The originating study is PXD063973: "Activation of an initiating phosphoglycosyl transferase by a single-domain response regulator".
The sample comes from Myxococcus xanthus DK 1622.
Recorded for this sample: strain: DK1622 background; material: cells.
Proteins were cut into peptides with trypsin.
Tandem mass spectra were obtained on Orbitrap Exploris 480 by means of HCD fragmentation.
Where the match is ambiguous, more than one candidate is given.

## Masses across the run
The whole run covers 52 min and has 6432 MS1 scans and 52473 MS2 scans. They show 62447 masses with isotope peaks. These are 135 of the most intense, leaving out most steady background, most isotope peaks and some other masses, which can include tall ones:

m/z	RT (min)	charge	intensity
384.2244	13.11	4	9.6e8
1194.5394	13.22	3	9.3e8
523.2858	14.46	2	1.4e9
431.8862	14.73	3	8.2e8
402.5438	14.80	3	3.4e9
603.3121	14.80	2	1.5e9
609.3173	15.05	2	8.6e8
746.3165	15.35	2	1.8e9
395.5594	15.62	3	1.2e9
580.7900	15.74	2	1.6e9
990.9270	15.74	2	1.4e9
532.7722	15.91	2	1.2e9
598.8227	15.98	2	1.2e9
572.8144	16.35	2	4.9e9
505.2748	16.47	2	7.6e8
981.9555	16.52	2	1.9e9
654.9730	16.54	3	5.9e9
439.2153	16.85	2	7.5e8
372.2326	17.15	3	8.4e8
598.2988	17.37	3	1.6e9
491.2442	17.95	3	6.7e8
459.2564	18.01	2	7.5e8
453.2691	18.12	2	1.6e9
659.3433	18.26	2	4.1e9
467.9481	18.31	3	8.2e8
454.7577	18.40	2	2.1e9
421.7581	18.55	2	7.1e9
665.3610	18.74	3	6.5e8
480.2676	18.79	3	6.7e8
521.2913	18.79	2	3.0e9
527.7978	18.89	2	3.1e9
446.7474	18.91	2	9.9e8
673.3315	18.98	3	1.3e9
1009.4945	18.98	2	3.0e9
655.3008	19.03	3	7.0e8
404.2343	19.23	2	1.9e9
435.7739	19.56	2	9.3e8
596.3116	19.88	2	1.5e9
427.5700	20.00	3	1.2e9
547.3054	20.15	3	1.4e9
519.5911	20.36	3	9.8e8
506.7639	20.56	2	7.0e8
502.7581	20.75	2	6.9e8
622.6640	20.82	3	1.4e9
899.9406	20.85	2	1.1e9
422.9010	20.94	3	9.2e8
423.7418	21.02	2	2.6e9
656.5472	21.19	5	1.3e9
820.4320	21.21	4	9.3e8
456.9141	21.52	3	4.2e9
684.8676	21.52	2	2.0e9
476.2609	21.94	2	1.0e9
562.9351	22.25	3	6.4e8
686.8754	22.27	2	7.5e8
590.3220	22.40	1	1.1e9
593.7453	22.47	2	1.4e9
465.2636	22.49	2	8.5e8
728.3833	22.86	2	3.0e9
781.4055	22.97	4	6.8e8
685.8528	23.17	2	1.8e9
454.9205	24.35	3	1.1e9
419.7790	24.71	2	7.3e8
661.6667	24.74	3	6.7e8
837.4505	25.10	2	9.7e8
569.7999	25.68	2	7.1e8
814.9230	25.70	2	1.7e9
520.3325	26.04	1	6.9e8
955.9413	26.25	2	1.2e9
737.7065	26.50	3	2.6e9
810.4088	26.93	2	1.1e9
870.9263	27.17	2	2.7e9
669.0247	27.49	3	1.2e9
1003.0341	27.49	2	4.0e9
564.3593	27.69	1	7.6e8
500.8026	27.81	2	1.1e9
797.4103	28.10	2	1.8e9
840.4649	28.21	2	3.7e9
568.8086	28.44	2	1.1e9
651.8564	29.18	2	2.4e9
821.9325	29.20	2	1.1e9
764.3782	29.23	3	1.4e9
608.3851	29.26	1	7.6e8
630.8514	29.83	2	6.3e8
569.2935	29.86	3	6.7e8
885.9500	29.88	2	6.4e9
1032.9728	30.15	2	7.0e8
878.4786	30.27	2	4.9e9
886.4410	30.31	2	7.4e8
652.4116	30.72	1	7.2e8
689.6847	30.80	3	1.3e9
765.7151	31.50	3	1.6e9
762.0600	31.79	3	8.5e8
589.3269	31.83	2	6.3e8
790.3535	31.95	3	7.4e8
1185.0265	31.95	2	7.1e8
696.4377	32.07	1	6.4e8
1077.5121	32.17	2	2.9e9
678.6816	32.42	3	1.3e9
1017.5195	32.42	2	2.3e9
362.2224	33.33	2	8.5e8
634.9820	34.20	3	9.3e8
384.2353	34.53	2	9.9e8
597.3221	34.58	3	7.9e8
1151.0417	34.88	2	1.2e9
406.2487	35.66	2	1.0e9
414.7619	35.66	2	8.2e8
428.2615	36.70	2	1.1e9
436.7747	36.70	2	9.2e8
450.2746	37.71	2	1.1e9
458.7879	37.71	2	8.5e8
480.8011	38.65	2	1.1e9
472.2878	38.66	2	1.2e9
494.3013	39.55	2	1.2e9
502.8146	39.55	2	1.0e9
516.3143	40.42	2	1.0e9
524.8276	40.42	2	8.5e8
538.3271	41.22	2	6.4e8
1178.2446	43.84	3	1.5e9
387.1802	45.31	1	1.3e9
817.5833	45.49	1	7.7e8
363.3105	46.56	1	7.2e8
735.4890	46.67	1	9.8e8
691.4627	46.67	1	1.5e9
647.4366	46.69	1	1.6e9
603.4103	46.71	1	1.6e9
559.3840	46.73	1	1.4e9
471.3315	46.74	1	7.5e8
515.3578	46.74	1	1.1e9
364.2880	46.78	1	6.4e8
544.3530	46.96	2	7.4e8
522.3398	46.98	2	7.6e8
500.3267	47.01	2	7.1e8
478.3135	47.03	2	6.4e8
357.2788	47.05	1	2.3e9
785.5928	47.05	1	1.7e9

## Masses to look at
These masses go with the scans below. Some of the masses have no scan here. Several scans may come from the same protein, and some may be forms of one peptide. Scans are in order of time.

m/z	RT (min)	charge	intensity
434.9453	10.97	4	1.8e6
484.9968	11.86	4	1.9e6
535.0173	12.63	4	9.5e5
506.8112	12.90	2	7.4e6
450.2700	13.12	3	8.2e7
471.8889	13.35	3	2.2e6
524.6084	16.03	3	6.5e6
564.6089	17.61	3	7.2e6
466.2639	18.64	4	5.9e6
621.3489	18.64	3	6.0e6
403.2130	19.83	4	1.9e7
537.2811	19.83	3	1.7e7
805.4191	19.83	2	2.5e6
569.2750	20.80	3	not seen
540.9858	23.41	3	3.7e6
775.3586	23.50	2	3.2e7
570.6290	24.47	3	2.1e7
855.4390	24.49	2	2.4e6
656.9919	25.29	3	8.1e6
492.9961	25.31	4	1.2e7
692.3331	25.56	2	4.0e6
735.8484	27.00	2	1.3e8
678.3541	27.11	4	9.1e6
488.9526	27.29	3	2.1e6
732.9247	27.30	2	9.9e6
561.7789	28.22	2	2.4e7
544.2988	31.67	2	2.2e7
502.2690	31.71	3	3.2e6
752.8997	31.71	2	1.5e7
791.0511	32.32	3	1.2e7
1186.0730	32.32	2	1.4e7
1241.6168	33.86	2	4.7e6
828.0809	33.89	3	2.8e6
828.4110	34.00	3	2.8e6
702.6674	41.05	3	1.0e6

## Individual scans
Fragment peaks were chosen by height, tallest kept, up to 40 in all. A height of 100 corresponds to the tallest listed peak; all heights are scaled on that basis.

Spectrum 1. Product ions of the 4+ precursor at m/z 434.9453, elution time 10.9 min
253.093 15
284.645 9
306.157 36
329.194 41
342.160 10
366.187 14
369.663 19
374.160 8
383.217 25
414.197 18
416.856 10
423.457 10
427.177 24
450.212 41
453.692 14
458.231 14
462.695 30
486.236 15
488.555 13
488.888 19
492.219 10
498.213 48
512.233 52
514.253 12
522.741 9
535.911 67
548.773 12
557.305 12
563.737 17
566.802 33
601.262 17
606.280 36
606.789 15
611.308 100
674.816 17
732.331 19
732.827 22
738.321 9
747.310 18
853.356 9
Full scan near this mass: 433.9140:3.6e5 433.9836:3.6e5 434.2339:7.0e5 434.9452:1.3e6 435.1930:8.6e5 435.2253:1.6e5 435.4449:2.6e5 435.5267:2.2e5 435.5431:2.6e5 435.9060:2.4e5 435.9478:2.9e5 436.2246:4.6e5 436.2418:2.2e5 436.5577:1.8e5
Best candidate: MAADHDDRVDPMHAR - 99%
Fragment assignments: 253.093 is internal DH, 306.157 is y5++, 366.187 is y9+++, 383.217 is y3+, 450.212 is y11+++, 488.555 is y12+++, 488.888 is y12+++ isotope, 512.233 is y13+++, 514.253 is y4+, 535.911 is y14+++, 548.773 is y9++, 563.737 is b10++, 606.280 is y10++, 611.308 is y5+, 674.816 is y11++, 732.331 is y12++, 732.827 is y12++ isotope

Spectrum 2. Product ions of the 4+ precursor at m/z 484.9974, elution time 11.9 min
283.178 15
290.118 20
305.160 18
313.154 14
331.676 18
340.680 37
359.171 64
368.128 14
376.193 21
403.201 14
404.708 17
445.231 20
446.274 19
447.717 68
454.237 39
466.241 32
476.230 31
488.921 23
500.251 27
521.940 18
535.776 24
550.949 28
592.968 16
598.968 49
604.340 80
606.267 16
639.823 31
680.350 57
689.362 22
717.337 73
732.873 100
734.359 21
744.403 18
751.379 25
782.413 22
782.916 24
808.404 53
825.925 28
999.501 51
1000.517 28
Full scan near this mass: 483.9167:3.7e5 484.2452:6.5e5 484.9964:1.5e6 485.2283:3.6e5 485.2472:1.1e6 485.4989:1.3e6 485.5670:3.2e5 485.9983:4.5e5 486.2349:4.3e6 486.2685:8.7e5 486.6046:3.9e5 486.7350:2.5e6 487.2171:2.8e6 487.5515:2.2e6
Best candidate: AAGSSVSVAHAPGKPGEQMR - 99%
Fragment assignments: 283.178 is internal PGK, 359.171 is y6++, 403.201 is y11+++, 488.921 is y14+++, 500.251 is y9++, 521.940 is y15+++, 535.776 is y10++, 550.949 is y16+++, 598.968 is y18+++, 639.823 is y12++, 680.350 is y13-H2O++, 689.362 is y13++, 717.337 is y6+, 732.873 is y14++, 782.413 is y15++, 782.916 is y15++ isotope, 825.925 is y16++, 999.501 is y9+

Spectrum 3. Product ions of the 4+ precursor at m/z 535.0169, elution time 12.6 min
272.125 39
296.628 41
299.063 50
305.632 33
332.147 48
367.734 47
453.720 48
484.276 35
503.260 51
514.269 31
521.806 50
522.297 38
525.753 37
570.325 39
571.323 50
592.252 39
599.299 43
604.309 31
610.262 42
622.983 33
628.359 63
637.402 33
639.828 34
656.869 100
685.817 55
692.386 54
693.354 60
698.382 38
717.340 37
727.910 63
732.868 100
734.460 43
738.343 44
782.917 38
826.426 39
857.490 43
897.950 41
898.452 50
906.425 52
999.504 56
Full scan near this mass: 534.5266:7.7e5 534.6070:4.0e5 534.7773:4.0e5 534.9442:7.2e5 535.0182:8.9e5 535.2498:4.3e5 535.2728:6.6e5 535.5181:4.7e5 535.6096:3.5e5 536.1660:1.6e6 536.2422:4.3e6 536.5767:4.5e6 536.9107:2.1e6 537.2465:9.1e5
Compared with scan 2, the neutral mass is about 200.08 Da heavier. The peaks in common include scan 2's y6+, y9+, y12++ and y14++.
Best candidate: AEAAGSSVSVAHAPGKPGEQMR - 90%
Fragment assignments: 272.125 is b3+, 604.309 is y11++, 639.828 is y12++, 717.340 is y6+, 732.868 is y14++, 897.950 is y18++, 898.452 is y18++ isotope, 999.504 is y9+

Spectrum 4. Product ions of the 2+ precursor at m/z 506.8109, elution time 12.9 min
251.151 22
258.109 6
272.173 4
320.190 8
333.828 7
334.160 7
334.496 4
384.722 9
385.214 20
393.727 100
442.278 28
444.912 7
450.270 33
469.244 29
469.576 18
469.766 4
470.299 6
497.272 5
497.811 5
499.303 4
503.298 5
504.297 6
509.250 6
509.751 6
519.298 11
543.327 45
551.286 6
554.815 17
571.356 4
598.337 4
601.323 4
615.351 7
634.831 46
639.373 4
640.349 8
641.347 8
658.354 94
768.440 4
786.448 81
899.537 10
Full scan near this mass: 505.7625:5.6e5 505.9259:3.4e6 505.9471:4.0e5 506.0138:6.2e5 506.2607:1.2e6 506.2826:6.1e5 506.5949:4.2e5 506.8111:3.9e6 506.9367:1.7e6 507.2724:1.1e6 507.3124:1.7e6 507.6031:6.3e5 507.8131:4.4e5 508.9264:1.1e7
Best candidate: LLKDTPAVR - 99%
Fragment assignments: 384.722 is y7-H2O++, 385.214 is y7-NH3++, 393.727 is y7++, 442.278 is y4+, 450.270 is y8++, 470.299 is b4+, 497.811 is precursor-H2O++, 543.327 is y5+, 640.349 is y6-H2O+, 658.354 is y6+, 768.440 is y7-H2O+, 786.448 is y7+, 899.537 is y8+

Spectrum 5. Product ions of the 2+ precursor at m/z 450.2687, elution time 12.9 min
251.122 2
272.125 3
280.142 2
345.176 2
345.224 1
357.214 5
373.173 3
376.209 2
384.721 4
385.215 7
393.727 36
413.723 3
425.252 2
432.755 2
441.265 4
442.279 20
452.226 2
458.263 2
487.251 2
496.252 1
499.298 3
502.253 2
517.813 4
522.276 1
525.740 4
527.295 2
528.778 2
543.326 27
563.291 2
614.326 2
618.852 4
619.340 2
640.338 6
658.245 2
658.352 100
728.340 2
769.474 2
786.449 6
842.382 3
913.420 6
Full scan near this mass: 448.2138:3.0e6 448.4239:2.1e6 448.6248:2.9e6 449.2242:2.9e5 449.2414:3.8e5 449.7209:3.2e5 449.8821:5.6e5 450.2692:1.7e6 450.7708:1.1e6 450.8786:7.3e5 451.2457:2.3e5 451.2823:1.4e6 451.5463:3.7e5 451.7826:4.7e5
Compared with scan 4, the neutral mass is about 113.08 Da lighter. The peaks in common include that scan's y4+, y5+, y6+, y7+ and y7++. Moved by the same mass: that scan's b4+ to 357.214 (b3+ here).
Best candidate: LKDTPAVR - 99%
Fragment assignments: 345.176 is internal KDT, 345.224 is y3+, 357.214 is b3+, 384.721 is y7-H2O++, 385.215 is y7-NH3++, 393.727 is y7++, 425.252 is y4-NH3+, 441.265 is precursor-H2O++, 442.279 is y4+, 458.263 is b4+, 543.326 is y5+, 640.338 is y6-H2O+, 658.352 is y6+, 786.449 is y7+

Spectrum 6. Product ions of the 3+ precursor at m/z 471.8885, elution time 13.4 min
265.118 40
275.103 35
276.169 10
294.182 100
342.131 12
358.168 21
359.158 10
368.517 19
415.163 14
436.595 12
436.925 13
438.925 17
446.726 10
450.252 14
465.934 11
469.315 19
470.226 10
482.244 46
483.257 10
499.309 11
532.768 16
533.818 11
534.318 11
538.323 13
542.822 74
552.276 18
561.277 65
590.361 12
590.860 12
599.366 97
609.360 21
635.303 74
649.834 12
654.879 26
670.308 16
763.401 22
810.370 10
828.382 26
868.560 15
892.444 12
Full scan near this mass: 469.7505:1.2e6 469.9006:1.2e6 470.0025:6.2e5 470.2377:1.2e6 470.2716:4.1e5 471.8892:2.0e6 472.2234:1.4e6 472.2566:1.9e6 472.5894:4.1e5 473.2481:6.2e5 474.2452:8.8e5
Best candidate: EYGTAEKPEDFK - 99%
Fragment assignments: 265.118 is a2+, 275.103 is b2-H2O+, 276.169 is y2-H2O+, 294.182 is y2+, 342.131 is internal PED, 359.158 is internal GTAE, 446.726 is y7++, 470.226 is internal KPED, 482.244 is y8++, 532.768 is y9++, 552.276 is y10-H2O++, 561.277 is y10++, 635.303 is y5+, 763.401 is y6+, 892.444 is y7+

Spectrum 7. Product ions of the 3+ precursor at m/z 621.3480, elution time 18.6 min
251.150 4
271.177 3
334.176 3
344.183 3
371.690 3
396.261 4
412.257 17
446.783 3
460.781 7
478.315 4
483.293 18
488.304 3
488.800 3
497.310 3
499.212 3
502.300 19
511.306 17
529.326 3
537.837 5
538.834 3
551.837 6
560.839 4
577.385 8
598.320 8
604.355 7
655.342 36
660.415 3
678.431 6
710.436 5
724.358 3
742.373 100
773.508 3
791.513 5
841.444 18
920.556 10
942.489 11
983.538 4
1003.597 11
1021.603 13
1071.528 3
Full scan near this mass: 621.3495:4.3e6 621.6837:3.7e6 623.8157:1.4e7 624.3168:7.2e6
Best candidate: VKHLVTLETVSGDAPAPK - 99%
Fragment assignments: 251.150 is internal HL, 344.183 is internal TLE, 371.690 is y8++, 396.261 is b7++, 412.257 is y4+, 460.781 is b8++, 478.315 is b4+, 483.293 is y5+, 502.300 is b9-H2O++, 511.306 is b9++, 551.837 is b10-H2O++, 560.839 is b10++, 577.385 is b5+, 598.320 is y6+, 604.355 is b11++, 655.342 is y7+, 660.415 is b6-H2O+, 678.431 is b6+, 724.358 is y8-H2O+, 742.373 is y8+, 773.508 is b7-H2O+, 791.513 is b7+, 841.444 is y9+, 920.556 is b8+, 942.489 is y10+, 1003.597 is b9-H2O+, 1021.603 is b9+, 1071.528 is y11+

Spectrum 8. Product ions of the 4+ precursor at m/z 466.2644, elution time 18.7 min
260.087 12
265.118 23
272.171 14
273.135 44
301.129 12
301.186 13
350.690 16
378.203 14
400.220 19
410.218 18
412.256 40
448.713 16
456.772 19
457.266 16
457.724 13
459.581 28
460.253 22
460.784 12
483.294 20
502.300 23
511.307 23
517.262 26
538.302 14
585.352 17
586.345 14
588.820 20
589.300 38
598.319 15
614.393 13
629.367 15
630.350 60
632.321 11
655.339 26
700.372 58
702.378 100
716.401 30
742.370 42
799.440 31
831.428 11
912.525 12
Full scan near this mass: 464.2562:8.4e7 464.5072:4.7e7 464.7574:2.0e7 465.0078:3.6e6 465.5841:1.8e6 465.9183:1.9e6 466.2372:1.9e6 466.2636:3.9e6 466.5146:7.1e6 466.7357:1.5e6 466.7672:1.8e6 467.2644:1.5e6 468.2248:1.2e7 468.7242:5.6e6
Same neutral mass as scan 7, in a different charge state and at about the same time. Shared peaks include that scan's b8++, b9++, y4+, y5+, y6+, y7+ and y8+.
Best candidate: VKHLVTLETVSGDAPAPK - 90%
Fragment assignments: 260.087 is internal SGD, 412.256 is y4+, 460.784 is b8++, 483.294 is y5+, 502.300 is b9-H2O++, 511.307 is b9++, 598.319 is y6+, 655.339 is y7+, 742.370 is y8+

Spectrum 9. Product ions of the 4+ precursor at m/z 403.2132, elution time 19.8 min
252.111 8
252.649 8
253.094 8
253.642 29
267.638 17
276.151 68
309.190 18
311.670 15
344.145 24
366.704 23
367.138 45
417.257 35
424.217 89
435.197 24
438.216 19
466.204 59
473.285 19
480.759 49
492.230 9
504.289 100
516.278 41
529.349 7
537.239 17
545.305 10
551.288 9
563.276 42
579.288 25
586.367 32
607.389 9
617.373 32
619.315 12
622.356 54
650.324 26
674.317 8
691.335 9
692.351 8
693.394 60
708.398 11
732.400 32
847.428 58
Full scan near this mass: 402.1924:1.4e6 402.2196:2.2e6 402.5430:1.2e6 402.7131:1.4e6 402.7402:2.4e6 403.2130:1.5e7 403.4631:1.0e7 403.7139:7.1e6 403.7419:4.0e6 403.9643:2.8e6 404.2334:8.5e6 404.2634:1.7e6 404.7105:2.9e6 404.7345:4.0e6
Best candidate: GGHDVIALDDLSGGKR - 99%
Fragment assignments: 252.111 is b3+, 252.649 is y5++, 253.094 is internal HD, 309.190 is y6++, 344.145 is internal LDD, 366.704 is y7++, 367.138 is b4+, 417.257 is y4+, 424.217 is y8++, 466.204 is b5+, 480.759 is y9++, 504.289 is y5+, 516.278 is y10++, 579.288 is b6+, 617.373 is y6+, 622.356 is y12++, 650.324 is b7+, 732.400 is y7+, 847.428 is y8+

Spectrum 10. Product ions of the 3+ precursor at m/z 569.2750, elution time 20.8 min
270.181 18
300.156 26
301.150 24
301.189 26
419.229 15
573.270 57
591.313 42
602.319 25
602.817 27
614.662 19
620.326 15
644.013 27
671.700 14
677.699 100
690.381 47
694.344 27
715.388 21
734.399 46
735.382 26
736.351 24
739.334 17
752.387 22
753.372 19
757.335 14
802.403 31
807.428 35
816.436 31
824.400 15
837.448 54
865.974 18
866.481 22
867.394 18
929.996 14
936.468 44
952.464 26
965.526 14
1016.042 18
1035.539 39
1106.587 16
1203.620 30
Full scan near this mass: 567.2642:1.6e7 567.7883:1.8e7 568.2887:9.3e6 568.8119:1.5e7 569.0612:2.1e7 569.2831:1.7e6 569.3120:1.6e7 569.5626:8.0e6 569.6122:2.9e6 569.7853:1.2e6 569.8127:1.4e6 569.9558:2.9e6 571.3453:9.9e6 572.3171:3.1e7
Best candidate: RSVDDPSFDADVNIR - 60%
Fragment assignments: 300.156 is y5-NH3++, 573.270 is b5+, 739.334 is b7-H2O+, 757.335 is b7+, 802.403 is y7+
Likely co-fragmented peptide: AGITAQVKGDKPAVELETYGPK (4+, m/z 568.81): 301.189 is y3+, 694.344 is y6+, 807.428 is y7+, 936.468 is y8+, 1035.539 is y9+, 1203.620 is y11+

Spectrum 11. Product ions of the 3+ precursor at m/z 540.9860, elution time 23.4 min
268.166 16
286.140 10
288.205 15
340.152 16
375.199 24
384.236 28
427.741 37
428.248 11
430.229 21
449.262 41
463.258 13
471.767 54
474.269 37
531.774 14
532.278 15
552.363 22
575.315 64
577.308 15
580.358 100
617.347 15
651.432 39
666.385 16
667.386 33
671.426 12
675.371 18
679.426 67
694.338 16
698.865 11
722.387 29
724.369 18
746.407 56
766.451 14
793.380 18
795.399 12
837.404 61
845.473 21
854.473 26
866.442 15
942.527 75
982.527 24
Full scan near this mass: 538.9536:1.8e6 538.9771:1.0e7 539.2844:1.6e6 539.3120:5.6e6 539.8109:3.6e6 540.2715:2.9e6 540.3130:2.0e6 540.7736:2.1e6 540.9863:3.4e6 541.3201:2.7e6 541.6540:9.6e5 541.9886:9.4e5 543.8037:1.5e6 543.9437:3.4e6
Best candidate: RAGVPVVPVALQGTEK - 90%
Fragment assignments: 268.166 is internal PVA, 384.236 is b4+, 463.258 is y9-NH3++, 471.767 is y9++, 552.363 is a6+, 580.358 is b6+, 651.432 is a7+, 675.371 is y6+, 679.426 is b7+, 746.407 is y7+, 845.473 is y8+, 942.527 is y9+
Likely co-fragmented peptide: VDAAFFPEGK (2+, m/z 540.77): 286.140 is b3+, 430.229 is y4+, 724.369 is y6+, 866.442 is y8+

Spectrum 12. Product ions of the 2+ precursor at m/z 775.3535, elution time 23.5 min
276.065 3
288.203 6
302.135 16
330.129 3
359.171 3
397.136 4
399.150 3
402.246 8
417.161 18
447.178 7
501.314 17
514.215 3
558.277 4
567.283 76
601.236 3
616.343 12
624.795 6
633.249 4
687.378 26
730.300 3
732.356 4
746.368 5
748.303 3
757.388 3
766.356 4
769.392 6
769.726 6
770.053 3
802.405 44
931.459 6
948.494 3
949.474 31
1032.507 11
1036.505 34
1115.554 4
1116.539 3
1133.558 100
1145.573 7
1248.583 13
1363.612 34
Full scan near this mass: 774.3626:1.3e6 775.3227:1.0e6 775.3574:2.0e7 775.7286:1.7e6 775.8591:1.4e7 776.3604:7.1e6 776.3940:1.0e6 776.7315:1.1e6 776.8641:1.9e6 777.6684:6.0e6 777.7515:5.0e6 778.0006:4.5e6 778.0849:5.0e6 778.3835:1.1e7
Best candidate: SVDDPSFDADVNIR - 90%
Fragment assignments: 288.203 is y2+, 302.135 is b3+, 330.129 is internal VDD, 399.150 is b4-H2O+, 402.246 is y3+, 417.161 is b4+, 501.314 is y4+, 514.215 is b5+, 558.277 is y10-H2O++, 567.283 is y10++, 616.343 is y5+, 624.795 is y11++, 633.249 is internal PSFDAD, 687.378 is y6+, 730.300 is b7-H2O+, 766.356 is precursor-H2O++, 802.405 is y7+, 931.459 is y8-H2O+, 949.474 is y8+, 1036.505 is y9+, 1115.554 is y10-H2O+, 1116.539 is y10-NH3+, 1133.558 is y10+, 1248.583 is y11+, 1363.612 is y12+

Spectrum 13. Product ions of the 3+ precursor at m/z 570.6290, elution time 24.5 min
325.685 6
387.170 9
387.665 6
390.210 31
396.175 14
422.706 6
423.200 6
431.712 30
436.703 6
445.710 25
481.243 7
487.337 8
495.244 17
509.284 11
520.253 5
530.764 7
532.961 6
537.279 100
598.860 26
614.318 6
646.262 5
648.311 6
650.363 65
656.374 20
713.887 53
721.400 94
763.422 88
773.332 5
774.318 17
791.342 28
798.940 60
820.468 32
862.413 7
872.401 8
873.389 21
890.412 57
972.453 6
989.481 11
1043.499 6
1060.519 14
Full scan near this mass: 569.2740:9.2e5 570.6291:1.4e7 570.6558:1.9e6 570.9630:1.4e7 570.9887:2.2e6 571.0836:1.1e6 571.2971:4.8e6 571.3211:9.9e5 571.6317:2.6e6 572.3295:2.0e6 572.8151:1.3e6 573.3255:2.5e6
Best candidate: QNPHGEAGVVAIFSQR - 90%
Fragment assignments: 325.685 is y5++, 387.170 is b8-H2O++, 387.665 is b8-NH3++, 390.210 is y3+, 396.175 is b8++, 436.703 is b9-H2O++, 445.710 is b9++, 495.244 is b10++, 520.253 is y4-NH3+, 530.764 is b11++, 537.279 is y4+, 646.262 is b6-NH3+, 650.363 is y5+, 721.400 is y6+, 773.332 is b8-H2O+, 774.318 is b8-NH3+, 791.342 is b8+, 820.468 is y7+, 862.413 is a9+, 872.401 is b9-H2O+, 873.389 is b9-NH3+, 890.412 is b9+, 972.453 is b10-NH3+, 989.481 is b10+, 1043.499 is b11-NH3+, 1060.519 is b11+

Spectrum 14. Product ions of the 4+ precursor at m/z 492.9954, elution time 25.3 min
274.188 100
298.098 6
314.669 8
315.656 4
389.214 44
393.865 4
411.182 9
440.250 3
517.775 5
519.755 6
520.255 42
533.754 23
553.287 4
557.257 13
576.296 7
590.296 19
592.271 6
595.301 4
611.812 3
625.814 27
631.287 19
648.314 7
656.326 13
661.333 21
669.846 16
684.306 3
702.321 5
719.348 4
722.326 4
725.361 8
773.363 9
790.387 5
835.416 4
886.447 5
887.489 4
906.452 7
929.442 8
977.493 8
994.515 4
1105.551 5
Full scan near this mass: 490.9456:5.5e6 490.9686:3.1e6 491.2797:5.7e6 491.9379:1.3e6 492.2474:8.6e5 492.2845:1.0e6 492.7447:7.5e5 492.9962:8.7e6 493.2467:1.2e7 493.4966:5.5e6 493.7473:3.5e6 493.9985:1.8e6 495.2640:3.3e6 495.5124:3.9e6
Best candidate: SEKPDVLC(+57.02)HLAAQMDVR - 99%
Fragment assignments: 274.188 is y2+, 298.098 is internal C(+57.02)H, 315.656 is y5-H2O++, 389.214 is y3+, 393.865 is b10+++, 411.182 is internal LC(+57.02)H, 440.250 is internal KPDV, 520.255 is y4+, 533.754 is b9++, 557.257 is b5+, 590.296 is b10++, 592.271 is y10-NH3++, 625.814 is b11++, 631.287 is y5-NH3+, 648.314 is y5+, 656.326 is b6+, 661.333 is b12++, 702.321 is y6-NH3+, 719.348 is y6+, 722.326 is internal PDVLC(+57.02)H, 725.361 is b13++, 773.363 is y7-NH3+, 790.387 is y7+, 886.447 is y8-NH3+, 929.442 is b8+

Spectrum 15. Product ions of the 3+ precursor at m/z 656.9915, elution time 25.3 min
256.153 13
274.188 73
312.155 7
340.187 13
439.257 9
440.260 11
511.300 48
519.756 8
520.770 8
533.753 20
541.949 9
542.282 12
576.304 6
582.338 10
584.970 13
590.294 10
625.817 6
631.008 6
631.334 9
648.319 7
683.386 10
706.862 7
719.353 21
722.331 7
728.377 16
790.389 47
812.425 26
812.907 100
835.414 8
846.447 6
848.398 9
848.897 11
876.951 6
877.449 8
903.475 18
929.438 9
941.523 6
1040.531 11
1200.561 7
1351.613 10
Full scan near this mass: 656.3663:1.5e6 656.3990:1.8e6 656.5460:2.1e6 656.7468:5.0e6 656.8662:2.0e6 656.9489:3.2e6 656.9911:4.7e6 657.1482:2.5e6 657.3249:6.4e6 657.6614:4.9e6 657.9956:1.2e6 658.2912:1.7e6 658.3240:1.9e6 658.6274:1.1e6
Same neutral mass as scan 14, at another charge and at about the same time. The peaks in common include that scan's b8+, b9++, b10++, b11++, y2+, y5+, y6+ and y7+.
Best candidate: SEKPDVLC(+57.02)HLAAQMDVR - 99%
Fragment assignments: 274.188 is y2+, 312.155 is internal PDV, 520.770 is y9++, 533.753 is b9++, 584.970 is y15+++, 590.294 is b10++, 625.817 is b11++, 648.319 is y5+, 706.862 is y12++, 719.353 is y6+, 722.331 is internal PDVLC(+57.02)H, 790.389 is y7+, 812.907 is y14++, 848.398 is b15++, 848.897 is b15++ isotope, 876.951 is y15++, 877.449 is y15++ isotope, 903.475 is y8+, 929.438 is b8+, 1040.531 is y9+, 1200.561 is y10+
Likely co-fragmented peptide: RGQGPETTIVHHAAPAPVAASVGVEYTAPAAPR (5+, m/z 656.55): 511.300 is y5+, 582.338 is y6+, 683.386 is y7+, 846.447 is y8+

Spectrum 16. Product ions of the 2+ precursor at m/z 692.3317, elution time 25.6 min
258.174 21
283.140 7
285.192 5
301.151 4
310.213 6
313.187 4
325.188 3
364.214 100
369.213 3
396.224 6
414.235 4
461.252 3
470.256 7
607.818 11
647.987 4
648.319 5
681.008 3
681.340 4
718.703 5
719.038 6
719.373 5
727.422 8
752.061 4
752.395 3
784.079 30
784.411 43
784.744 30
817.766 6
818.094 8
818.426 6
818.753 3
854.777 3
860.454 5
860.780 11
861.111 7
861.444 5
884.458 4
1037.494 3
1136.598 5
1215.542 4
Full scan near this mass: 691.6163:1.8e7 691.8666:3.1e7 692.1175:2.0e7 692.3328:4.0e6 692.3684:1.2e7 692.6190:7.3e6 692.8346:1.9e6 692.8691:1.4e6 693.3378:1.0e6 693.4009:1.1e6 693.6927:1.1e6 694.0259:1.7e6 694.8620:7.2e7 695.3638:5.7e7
Best candidate: FAGASSDMLDTIR - 60%
Fragment assignments: 1037.494 is y9+

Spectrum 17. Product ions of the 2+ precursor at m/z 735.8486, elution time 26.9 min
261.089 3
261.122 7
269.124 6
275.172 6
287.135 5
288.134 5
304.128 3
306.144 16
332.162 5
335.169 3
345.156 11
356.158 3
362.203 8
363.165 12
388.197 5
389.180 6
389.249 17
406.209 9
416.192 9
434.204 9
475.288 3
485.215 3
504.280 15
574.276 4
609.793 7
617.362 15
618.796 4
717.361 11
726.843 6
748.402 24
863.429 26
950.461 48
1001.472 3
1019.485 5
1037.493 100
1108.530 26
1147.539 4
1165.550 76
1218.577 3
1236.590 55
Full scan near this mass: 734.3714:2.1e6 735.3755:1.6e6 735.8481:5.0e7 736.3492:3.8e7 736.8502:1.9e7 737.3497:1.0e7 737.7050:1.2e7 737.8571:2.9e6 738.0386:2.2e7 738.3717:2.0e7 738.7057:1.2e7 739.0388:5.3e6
Best candidate: SFAGASSDMLDTIR - 99%
Fragment assignments: 287.135 is internal AGAS, 288.134 is b3-H2O+, 306.144 is b3+, 335.169 is a4+, 345.156 is b4-H2O+, 363.165 is b4+, 389.249 is y3+, 406.209 is a5+, 416.192 is b5-H2O+, 434.204 is b5+, 504.280 is y4+, 574.276 is y11-H2O++, 609.793 is y12-H2O++, 617.362 is y5+, 618.796 is y12++, 726.843 is precursor-H2O++, 748.402 is y6+, 863.429 is y7+, 950.461 is y8+, 1019.485 is y9-H2O+, 1037.493 is y9+, 1108.530 is y10+, 1147.539 is y11-H2O+, 1165.550 is y11+, 1218.577 is y12-H2O+, 1236.590 is y12+

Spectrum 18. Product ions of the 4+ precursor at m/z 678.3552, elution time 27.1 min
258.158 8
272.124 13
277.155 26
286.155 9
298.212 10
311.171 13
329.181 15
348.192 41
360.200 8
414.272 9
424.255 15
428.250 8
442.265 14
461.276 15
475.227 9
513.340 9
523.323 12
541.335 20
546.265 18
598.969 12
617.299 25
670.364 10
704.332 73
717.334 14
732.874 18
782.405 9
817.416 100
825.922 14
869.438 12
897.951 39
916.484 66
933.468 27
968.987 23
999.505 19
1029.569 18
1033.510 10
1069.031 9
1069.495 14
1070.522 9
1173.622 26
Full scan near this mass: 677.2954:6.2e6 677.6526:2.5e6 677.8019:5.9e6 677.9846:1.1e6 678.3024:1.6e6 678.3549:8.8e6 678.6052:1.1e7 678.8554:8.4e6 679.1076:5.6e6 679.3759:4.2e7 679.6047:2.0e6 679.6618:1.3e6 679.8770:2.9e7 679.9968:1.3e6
Relative to scan 3, the neutral mass is about 573.35 Da heavier. The peaks in common include that scan's y6+, y9+, y14++ and y18++.
Best candidate: LYALLAEAAGSSVSVAHAPGKPGEQMR - 99%
Fragment assignments: 272.124 is internal AEA, 277.155 is b2+, 298.212 is internal ALL, 348.192 is b3+, 461.276 is b4+, 598.969 is y18+++, 717.334 is y6+, 732.874 is y14++, 782.405 is y15++, 817.416 is y16-NH3++, 825.922 is y16++, 869.438 is y17++, 897.951 is y18++, 933.468 is y19++, 968.987 is y20++, 999.505 is y9+, 1033.510 is y21++, 1069.031 is y22++

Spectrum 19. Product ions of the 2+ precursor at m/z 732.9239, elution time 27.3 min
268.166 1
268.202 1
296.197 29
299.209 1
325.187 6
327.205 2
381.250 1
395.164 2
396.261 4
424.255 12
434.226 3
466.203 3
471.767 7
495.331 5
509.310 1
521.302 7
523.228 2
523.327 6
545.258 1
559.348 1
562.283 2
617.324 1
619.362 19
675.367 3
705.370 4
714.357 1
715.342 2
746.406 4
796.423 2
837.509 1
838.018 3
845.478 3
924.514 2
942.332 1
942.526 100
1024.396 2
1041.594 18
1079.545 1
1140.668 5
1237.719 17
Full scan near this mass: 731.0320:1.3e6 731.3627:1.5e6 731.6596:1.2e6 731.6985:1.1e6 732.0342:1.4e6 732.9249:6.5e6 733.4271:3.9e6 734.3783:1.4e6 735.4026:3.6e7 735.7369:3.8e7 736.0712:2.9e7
Against scan 11, the neutral mass is about 156.10 Da lighter. Shared peaks include that scan's y6+, y7+, y8+, y9+ and y9++. Shifted by that mass: scan 11's b6+ to 424.255 (b5+ here), b7+ to 523.327 (b6+ here).
Best candidate: AGVPVVPVALQGTEK - 99%
Fragment assignments: 268.166 is internal PVA, 296.197 is internal VPV, 325.187 is b4+, 381.250 is internal PVAL, 396.261 is a5+, 424.255 is b5+, 434.226 is y4+, 471.767 is y9++, 495.331 is a6+, 509.310 is internal PVALQ, 521.302 is y10++, 523.327 is b6+, 545.258 is y5-NH3+, 562.283 is y5+, 619.362 is y12++, 675.367 is y6+, 746.406 is y7+, 845.478 is y8+, 924.514 is y9-H2O+, 942.526 is y9+, 1041.594 is y10+, 1140.668 is y11+, 1237.719 is y12+

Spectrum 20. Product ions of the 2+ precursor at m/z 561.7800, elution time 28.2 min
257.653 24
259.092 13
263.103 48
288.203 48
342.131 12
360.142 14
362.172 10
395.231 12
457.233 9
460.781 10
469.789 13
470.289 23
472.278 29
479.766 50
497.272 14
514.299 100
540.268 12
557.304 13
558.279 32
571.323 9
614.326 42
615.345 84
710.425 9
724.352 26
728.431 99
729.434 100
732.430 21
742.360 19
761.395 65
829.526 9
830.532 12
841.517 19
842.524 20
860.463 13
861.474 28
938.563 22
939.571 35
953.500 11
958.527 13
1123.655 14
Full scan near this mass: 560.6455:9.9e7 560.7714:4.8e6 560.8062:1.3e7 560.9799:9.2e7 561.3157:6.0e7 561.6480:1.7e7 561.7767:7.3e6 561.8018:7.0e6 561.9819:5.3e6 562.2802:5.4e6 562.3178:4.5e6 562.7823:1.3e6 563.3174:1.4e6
Best candidate: DFVFGPDVAR - 90%
Fragment assignments: 263.103 is b2+, 362.172 is b3+, 557.304 is y5+, 614.326 is y6+, 761.395 is y7+, 860.463 is y8+

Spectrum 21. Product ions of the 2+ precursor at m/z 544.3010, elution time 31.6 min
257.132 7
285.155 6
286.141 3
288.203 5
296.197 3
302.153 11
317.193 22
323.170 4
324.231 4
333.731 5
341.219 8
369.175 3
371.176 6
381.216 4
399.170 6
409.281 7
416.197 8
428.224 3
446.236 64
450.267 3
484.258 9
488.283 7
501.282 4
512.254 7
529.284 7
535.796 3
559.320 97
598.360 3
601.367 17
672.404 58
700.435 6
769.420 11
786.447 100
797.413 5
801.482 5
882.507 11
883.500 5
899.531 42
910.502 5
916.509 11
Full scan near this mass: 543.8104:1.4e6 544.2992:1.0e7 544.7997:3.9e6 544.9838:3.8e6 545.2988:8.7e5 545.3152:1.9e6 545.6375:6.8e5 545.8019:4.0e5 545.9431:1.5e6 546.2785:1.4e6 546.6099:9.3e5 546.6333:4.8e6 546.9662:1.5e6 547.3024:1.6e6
Best candidate: GMLNLLEAAR - 99%
Fragment assignments: 302.153 is b3+, 317.193 is y3+, 341.219 is internal LNL, 399.170 is b4-NH3+, 416.197 is b4+, 428.224 is y4-H2O+, 446.236 is y4+, 450.267 is y8++, 501.282 is a5+, 512.254 is b5-NH3+, 529.284 is b5+, 559.320 is y5+, 672.404 is y6+, 769.420 is y7-NH3+, 786.447 is y7+, 882.507 is y8-NH3+, 899.531 is y8+

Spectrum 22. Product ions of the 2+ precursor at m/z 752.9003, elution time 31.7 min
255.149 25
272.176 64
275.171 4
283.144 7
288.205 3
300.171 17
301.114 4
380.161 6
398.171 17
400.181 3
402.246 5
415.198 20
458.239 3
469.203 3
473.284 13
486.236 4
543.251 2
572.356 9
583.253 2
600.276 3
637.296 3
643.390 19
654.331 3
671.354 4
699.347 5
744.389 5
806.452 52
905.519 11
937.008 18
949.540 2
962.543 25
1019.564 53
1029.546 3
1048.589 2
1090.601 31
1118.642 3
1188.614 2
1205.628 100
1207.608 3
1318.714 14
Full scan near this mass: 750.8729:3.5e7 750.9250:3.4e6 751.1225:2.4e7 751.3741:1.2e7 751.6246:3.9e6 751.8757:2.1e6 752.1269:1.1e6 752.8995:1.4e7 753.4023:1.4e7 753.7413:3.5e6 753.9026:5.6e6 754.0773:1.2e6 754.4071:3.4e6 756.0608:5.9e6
Best candidate: WLDAGGVYAVANLR - 99%
Fragment assignments: 272.176 is a2+, 288.205 is y2+, 300.171 is b2+, 301.114 is internal DAGG, 402.246 is y3+, 415.198 is b3+, 458.239 is a4+, 473.284 is y4+, 486.236 is b4+, 543.251 is b5+, 572.356 is y5+, 600.276 is b6+, 643.390 is y6+, 671.354 is a7+, 699.347 is b7+, 744.389 is precursor-NH3++, 806.452 is y7+, 905.519 is y8+, 962.543 is y9+, 1019.564 is y10+, 1090.601 is y11+, 1205.628 is y12+, 1318.714 is y13+

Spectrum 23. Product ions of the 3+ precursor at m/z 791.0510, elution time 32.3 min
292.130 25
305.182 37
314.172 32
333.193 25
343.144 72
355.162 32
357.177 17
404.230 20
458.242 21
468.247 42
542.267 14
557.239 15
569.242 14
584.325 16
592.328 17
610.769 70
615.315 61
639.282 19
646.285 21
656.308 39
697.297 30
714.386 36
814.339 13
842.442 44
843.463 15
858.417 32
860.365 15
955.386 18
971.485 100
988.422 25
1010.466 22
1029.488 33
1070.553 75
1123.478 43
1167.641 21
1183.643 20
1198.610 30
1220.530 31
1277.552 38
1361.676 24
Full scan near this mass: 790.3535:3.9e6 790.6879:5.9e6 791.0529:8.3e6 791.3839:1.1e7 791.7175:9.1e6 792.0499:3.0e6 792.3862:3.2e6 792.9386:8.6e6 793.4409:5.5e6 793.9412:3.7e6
Best candidate: VDVPMNPEQYQVEQVFYASK - 99%
Fragment assignments: 292.130 is internal QY, 305.182 is y3+, 314.172 is b3+, 343.144 is internal PMN, 355.162 is internal PEQ, 357.177 is internal QVE, 468.247 is y4+, 542.267 is b5+, 569.242 is internal PMNPE, 615.315 is y5+, 639.282 is b6-NH3+, 646.285 is internal PEQYQ, 656.308 is b6+, 697.297 is internal PMNPEQ, 714.386 is y6+, 842.442 is y7+, 858.417 is y14++, 971.485 is y8+, 1010.466 is b9+, 1029.488 is y17++, 1070.553 is y9+, 1198.610 is y10+, 1361.676 is y11+
Likely co-fragmented peptide: AC(+57.02)EAEGLTFIGPPASAMDSMGEK (3+, m/z 790.35): 955.386 is y9+, 1123.478 is y11+, 1220.530 is y12+, 1277.552 is y13+

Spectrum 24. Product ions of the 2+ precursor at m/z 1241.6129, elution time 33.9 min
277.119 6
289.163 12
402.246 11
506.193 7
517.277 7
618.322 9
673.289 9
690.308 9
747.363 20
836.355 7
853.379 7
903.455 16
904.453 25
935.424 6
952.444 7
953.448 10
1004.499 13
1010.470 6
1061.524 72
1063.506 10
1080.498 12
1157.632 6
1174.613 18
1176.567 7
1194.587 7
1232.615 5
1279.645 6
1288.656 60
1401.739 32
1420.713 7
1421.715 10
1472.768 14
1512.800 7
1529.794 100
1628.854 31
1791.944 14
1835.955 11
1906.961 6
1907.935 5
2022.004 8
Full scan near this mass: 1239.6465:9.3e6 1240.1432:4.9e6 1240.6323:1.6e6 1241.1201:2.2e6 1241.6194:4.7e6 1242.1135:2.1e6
Best candidate: LAFENDYVGAINIGTGVETDINR via the M+1 peak - 99%
Fragment assignments: 277.119 is internal FE, 289.163 is y2+, 402.246 is y3+, 506.193 is internal FEND, 517.277 is y4+, 618.322 is y5+, 673.289 is b6-NH3+, 690.308 is b6+, 747.363 is y6+, 836.355 is b7-NH3+, 853.379 is b7+, 903.455 is y8+, 904.453 is y8+ isotope, 935.424 is b8-NH3+, 952.444 is b8+, 953.448 is b8+ isotope, 1004.499 is y9+, 1061.524 is y10+, 1080.498 is b10+, 1174.613 is y11+, 1176.567 is b11-NH3+, 1232.615 is precursor-NH3++, 1288.656 is y12+, 1401.739 is y13+, 1420.713 is b13+, 1421.715 is b13+ isotope, 1472.768 is y14+, 1529.794 is y15+, 1628.854 is y16+, 1791.944 is y17+, 1906.961 is y18+

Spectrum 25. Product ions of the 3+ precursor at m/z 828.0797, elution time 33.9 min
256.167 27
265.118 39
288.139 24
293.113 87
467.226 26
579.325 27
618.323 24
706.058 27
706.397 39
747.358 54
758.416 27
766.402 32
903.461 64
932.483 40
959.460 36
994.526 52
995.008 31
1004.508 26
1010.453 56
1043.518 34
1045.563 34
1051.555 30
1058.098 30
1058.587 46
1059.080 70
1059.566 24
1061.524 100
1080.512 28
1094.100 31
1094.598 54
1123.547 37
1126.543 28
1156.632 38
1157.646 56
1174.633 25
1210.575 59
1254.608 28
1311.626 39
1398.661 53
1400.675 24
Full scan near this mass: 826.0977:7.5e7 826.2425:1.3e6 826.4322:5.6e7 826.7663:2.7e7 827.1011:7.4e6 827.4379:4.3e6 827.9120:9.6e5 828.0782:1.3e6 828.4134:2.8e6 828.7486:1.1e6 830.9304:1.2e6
Best candidate: LAFENDYVGAINIGTGVETDINR via the M+1 peak - 85%
Fragment assignments: 618.323 is y5+, 747.358 is y6+, 903.461 is y8+, 1004.508 is y9+, 1043.518 is y10-H2O+, 1061.524 is y10+, 1080.512 is b10+, 1174.633 is y11+

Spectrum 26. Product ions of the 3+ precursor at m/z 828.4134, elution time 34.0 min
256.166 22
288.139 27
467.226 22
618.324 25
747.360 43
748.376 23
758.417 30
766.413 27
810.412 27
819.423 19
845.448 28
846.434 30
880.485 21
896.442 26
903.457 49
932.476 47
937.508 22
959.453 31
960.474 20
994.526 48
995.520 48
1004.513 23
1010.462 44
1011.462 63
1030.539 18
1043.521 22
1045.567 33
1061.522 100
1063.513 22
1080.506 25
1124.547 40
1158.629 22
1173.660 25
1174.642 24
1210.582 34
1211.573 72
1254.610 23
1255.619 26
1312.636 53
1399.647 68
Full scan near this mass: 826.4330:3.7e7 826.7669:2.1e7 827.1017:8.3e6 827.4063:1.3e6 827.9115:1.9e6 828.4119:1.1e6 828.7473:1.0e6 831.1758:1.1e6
Best candidate: LAFENDYVGAINIGTGVETDINR via the M+2 peak - 85% or LAFENDYVGAIN(+0.98)IGTGVETDINR via the M+1 peak - 5%
Fragment assignments (best match): 618.324 is y5+, 747.360 is y6+, 846.434 is y7+, 903.457 is y8+, 1004.513 is y9+, 1043.521 is y10-H2O+, 1061.522 is y10+, 1080.506 is b10+

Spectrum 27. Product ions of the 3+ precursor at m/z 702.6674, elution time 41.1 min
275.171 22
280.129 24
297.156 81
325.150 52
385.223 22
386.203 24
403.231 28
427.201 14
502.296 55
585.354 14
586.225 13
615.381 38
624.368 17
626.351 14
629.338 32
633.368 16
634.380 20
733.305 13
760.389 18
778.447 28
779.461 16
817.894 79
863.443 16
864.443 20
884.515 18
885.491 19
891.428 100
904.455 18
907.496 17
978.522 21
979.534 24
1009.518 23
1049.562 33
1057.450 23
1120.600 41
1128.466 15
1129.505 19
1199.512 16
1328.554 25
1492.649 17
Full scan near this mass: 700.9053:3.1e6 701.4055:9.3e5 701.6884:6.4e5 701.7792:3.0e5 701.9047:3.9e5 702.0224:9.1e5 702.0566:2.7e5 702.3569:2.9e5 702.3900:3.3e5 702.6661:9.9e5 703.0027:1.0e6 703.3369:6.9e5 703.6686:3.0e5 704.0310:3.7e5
Best candidate: (-17.03)-QNVFDDFHAAAEYLVQQK - 99%
Fragment assignments: 275.171 is y2+, 297.156 is a3+, 325.150 is b3+, 386.203 is y3-NH3+, 403.231 is y3+, 502.296 is y4+, 615.381 is y5+, 629.338 is y11++, 760.389 is y13++, 778.447 is y6+, 817.894 is y14++, 891.428 is y15++, 907.496 is y7+, 978.522 is y8+, 979.534 is y8+ isotope, 1049.562 is y9+, 1057.450 is b9+, 1120.600 is y10+, 1128.466 is b10+, 1199.512 is b11+, 1328.554 is b12+

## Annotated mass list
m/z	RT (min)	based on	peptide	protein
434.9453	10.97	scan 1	MAADHDDRVDPMHAR	pep
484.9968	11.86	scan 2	AAGSSVSVAHAPGKPGEQMR	galE
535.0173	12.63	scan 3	AEAAGSSVSVAHAPGKPGEQMR	galE
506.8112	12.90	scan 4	LLKDTPAVR	rpmD
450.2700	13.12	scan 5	LKDTPAVR	rpmD
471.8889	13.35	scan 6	EYGTAEKPEDFK	pep
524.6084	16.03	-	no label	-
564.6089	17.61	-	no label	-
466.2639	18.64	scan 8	VKHLVTLETVSGDAPAPK	rpmD
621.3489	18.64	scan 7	VKHLVTLETVSGDAPAPK	rpmD
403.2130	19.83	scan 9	GGHDVIALDDLSGGKR	galE
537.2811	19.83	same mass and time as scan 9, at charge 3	GGHDVIALDDLSGGKR	galE
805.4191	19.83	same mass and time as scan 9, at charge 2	GGHDVIALDDLSGGKR	galE
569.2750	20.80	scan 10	RSVDDPSFDADVNIR (uncertain)	galE, if the peptide is right
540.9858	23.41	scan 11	RAGVPVVPVALQGTEK	Acyltransferase domain protein (Q1CZM1)
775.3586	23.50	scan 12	SVDDPSFDADVNIR	galE
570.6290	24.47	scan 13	QNPHGEAGVVAIFSQR	galE
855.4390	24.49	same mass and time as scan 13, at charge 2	QNPHGEAGVVAIFSQR	galE
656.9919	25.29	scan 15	SEKPDVLC(+57.02)HLAAQMDVR	galE
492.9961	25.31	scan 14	SEKPDVLC(+57.02)HLAAQMDVR	galE
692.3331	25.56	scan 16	FAGASSDMLDTIR (uncertain)	rpmD, if the peptide is right
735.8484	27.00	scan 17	SFAGASSDMLDTIR	rpmD
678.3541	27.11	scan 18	LYALLAEAAGSSVSVAHAPGKPGEQMR	galE
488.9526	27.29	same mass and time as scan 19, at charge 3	AGVPVVPVALQGTEK	Acyltransferase domain protein (Q1CZM1)
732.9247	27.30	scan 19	AGVPVVPVALQGTEK	Acyltransferase domain protein (Q1CZM1)
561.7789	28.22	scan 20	DFVFGPDVAR	galE
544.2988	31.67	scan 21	GMLNLLEAAR	galE
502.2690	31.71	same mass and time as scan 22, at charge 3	WLDAGGVYAVANLR	pep
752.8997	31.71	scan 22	WLDAGGVYAVANLR	pep
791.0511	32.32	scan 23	VDVPMNPEQYQVEQVFYASK	pep
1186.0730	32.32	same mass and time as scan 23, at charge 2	VDVPMNPEQYQVEQVFYASK	pep
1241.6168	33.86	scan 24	LAFENDYVGAINIGTGVETDINR via the M+1 peak	galE
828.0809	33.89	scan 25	LAFENDYVGAINIGTGVETDINR via the M+1 peak	galE
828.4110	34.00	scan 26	LAFENDYVGAINIGTGVETDINR via the M+2 peak	galE
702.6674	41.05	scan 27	(-17.03)-QNVFDDFHAAAEYLVQQK	pep

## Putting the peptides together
- Scans 1, 6, 22, 23 and 27: 5 peptides of prolyl oligopeptidase (pep, Q1DAS8). These scans cover residues 406-425, 471-484, 503-520, 577-588 and 611-625 of its 689 residues.
- Scans 2, 3, 9, 12, 13, 14, 15, 18, 20, 21, 24, 25 and 26: 10 peptides of UDP-glucose 4-epimerase (galE, Q1D6M2). These scans cover residues 23-38, 63-79, 81-104, 176-191, 209-218 and 222-271 of its 314 residues. Scan 10 may belong here too.
- Scans 4, 5, 7, 8 and 17: 4 peptides of Large ribosomal subunit protein uL30 (rpmD, Q1D757). These scans cover residues 10-23, 35-43 and 49-66 of its 89 residues. Scan 16 may belong here too.
- Scans 11 and 19: 2 peptides of Acyltransferase domain protein (MXAN_6017, Q1CZM1). These scans cover residues 148-163 of its 250 residues.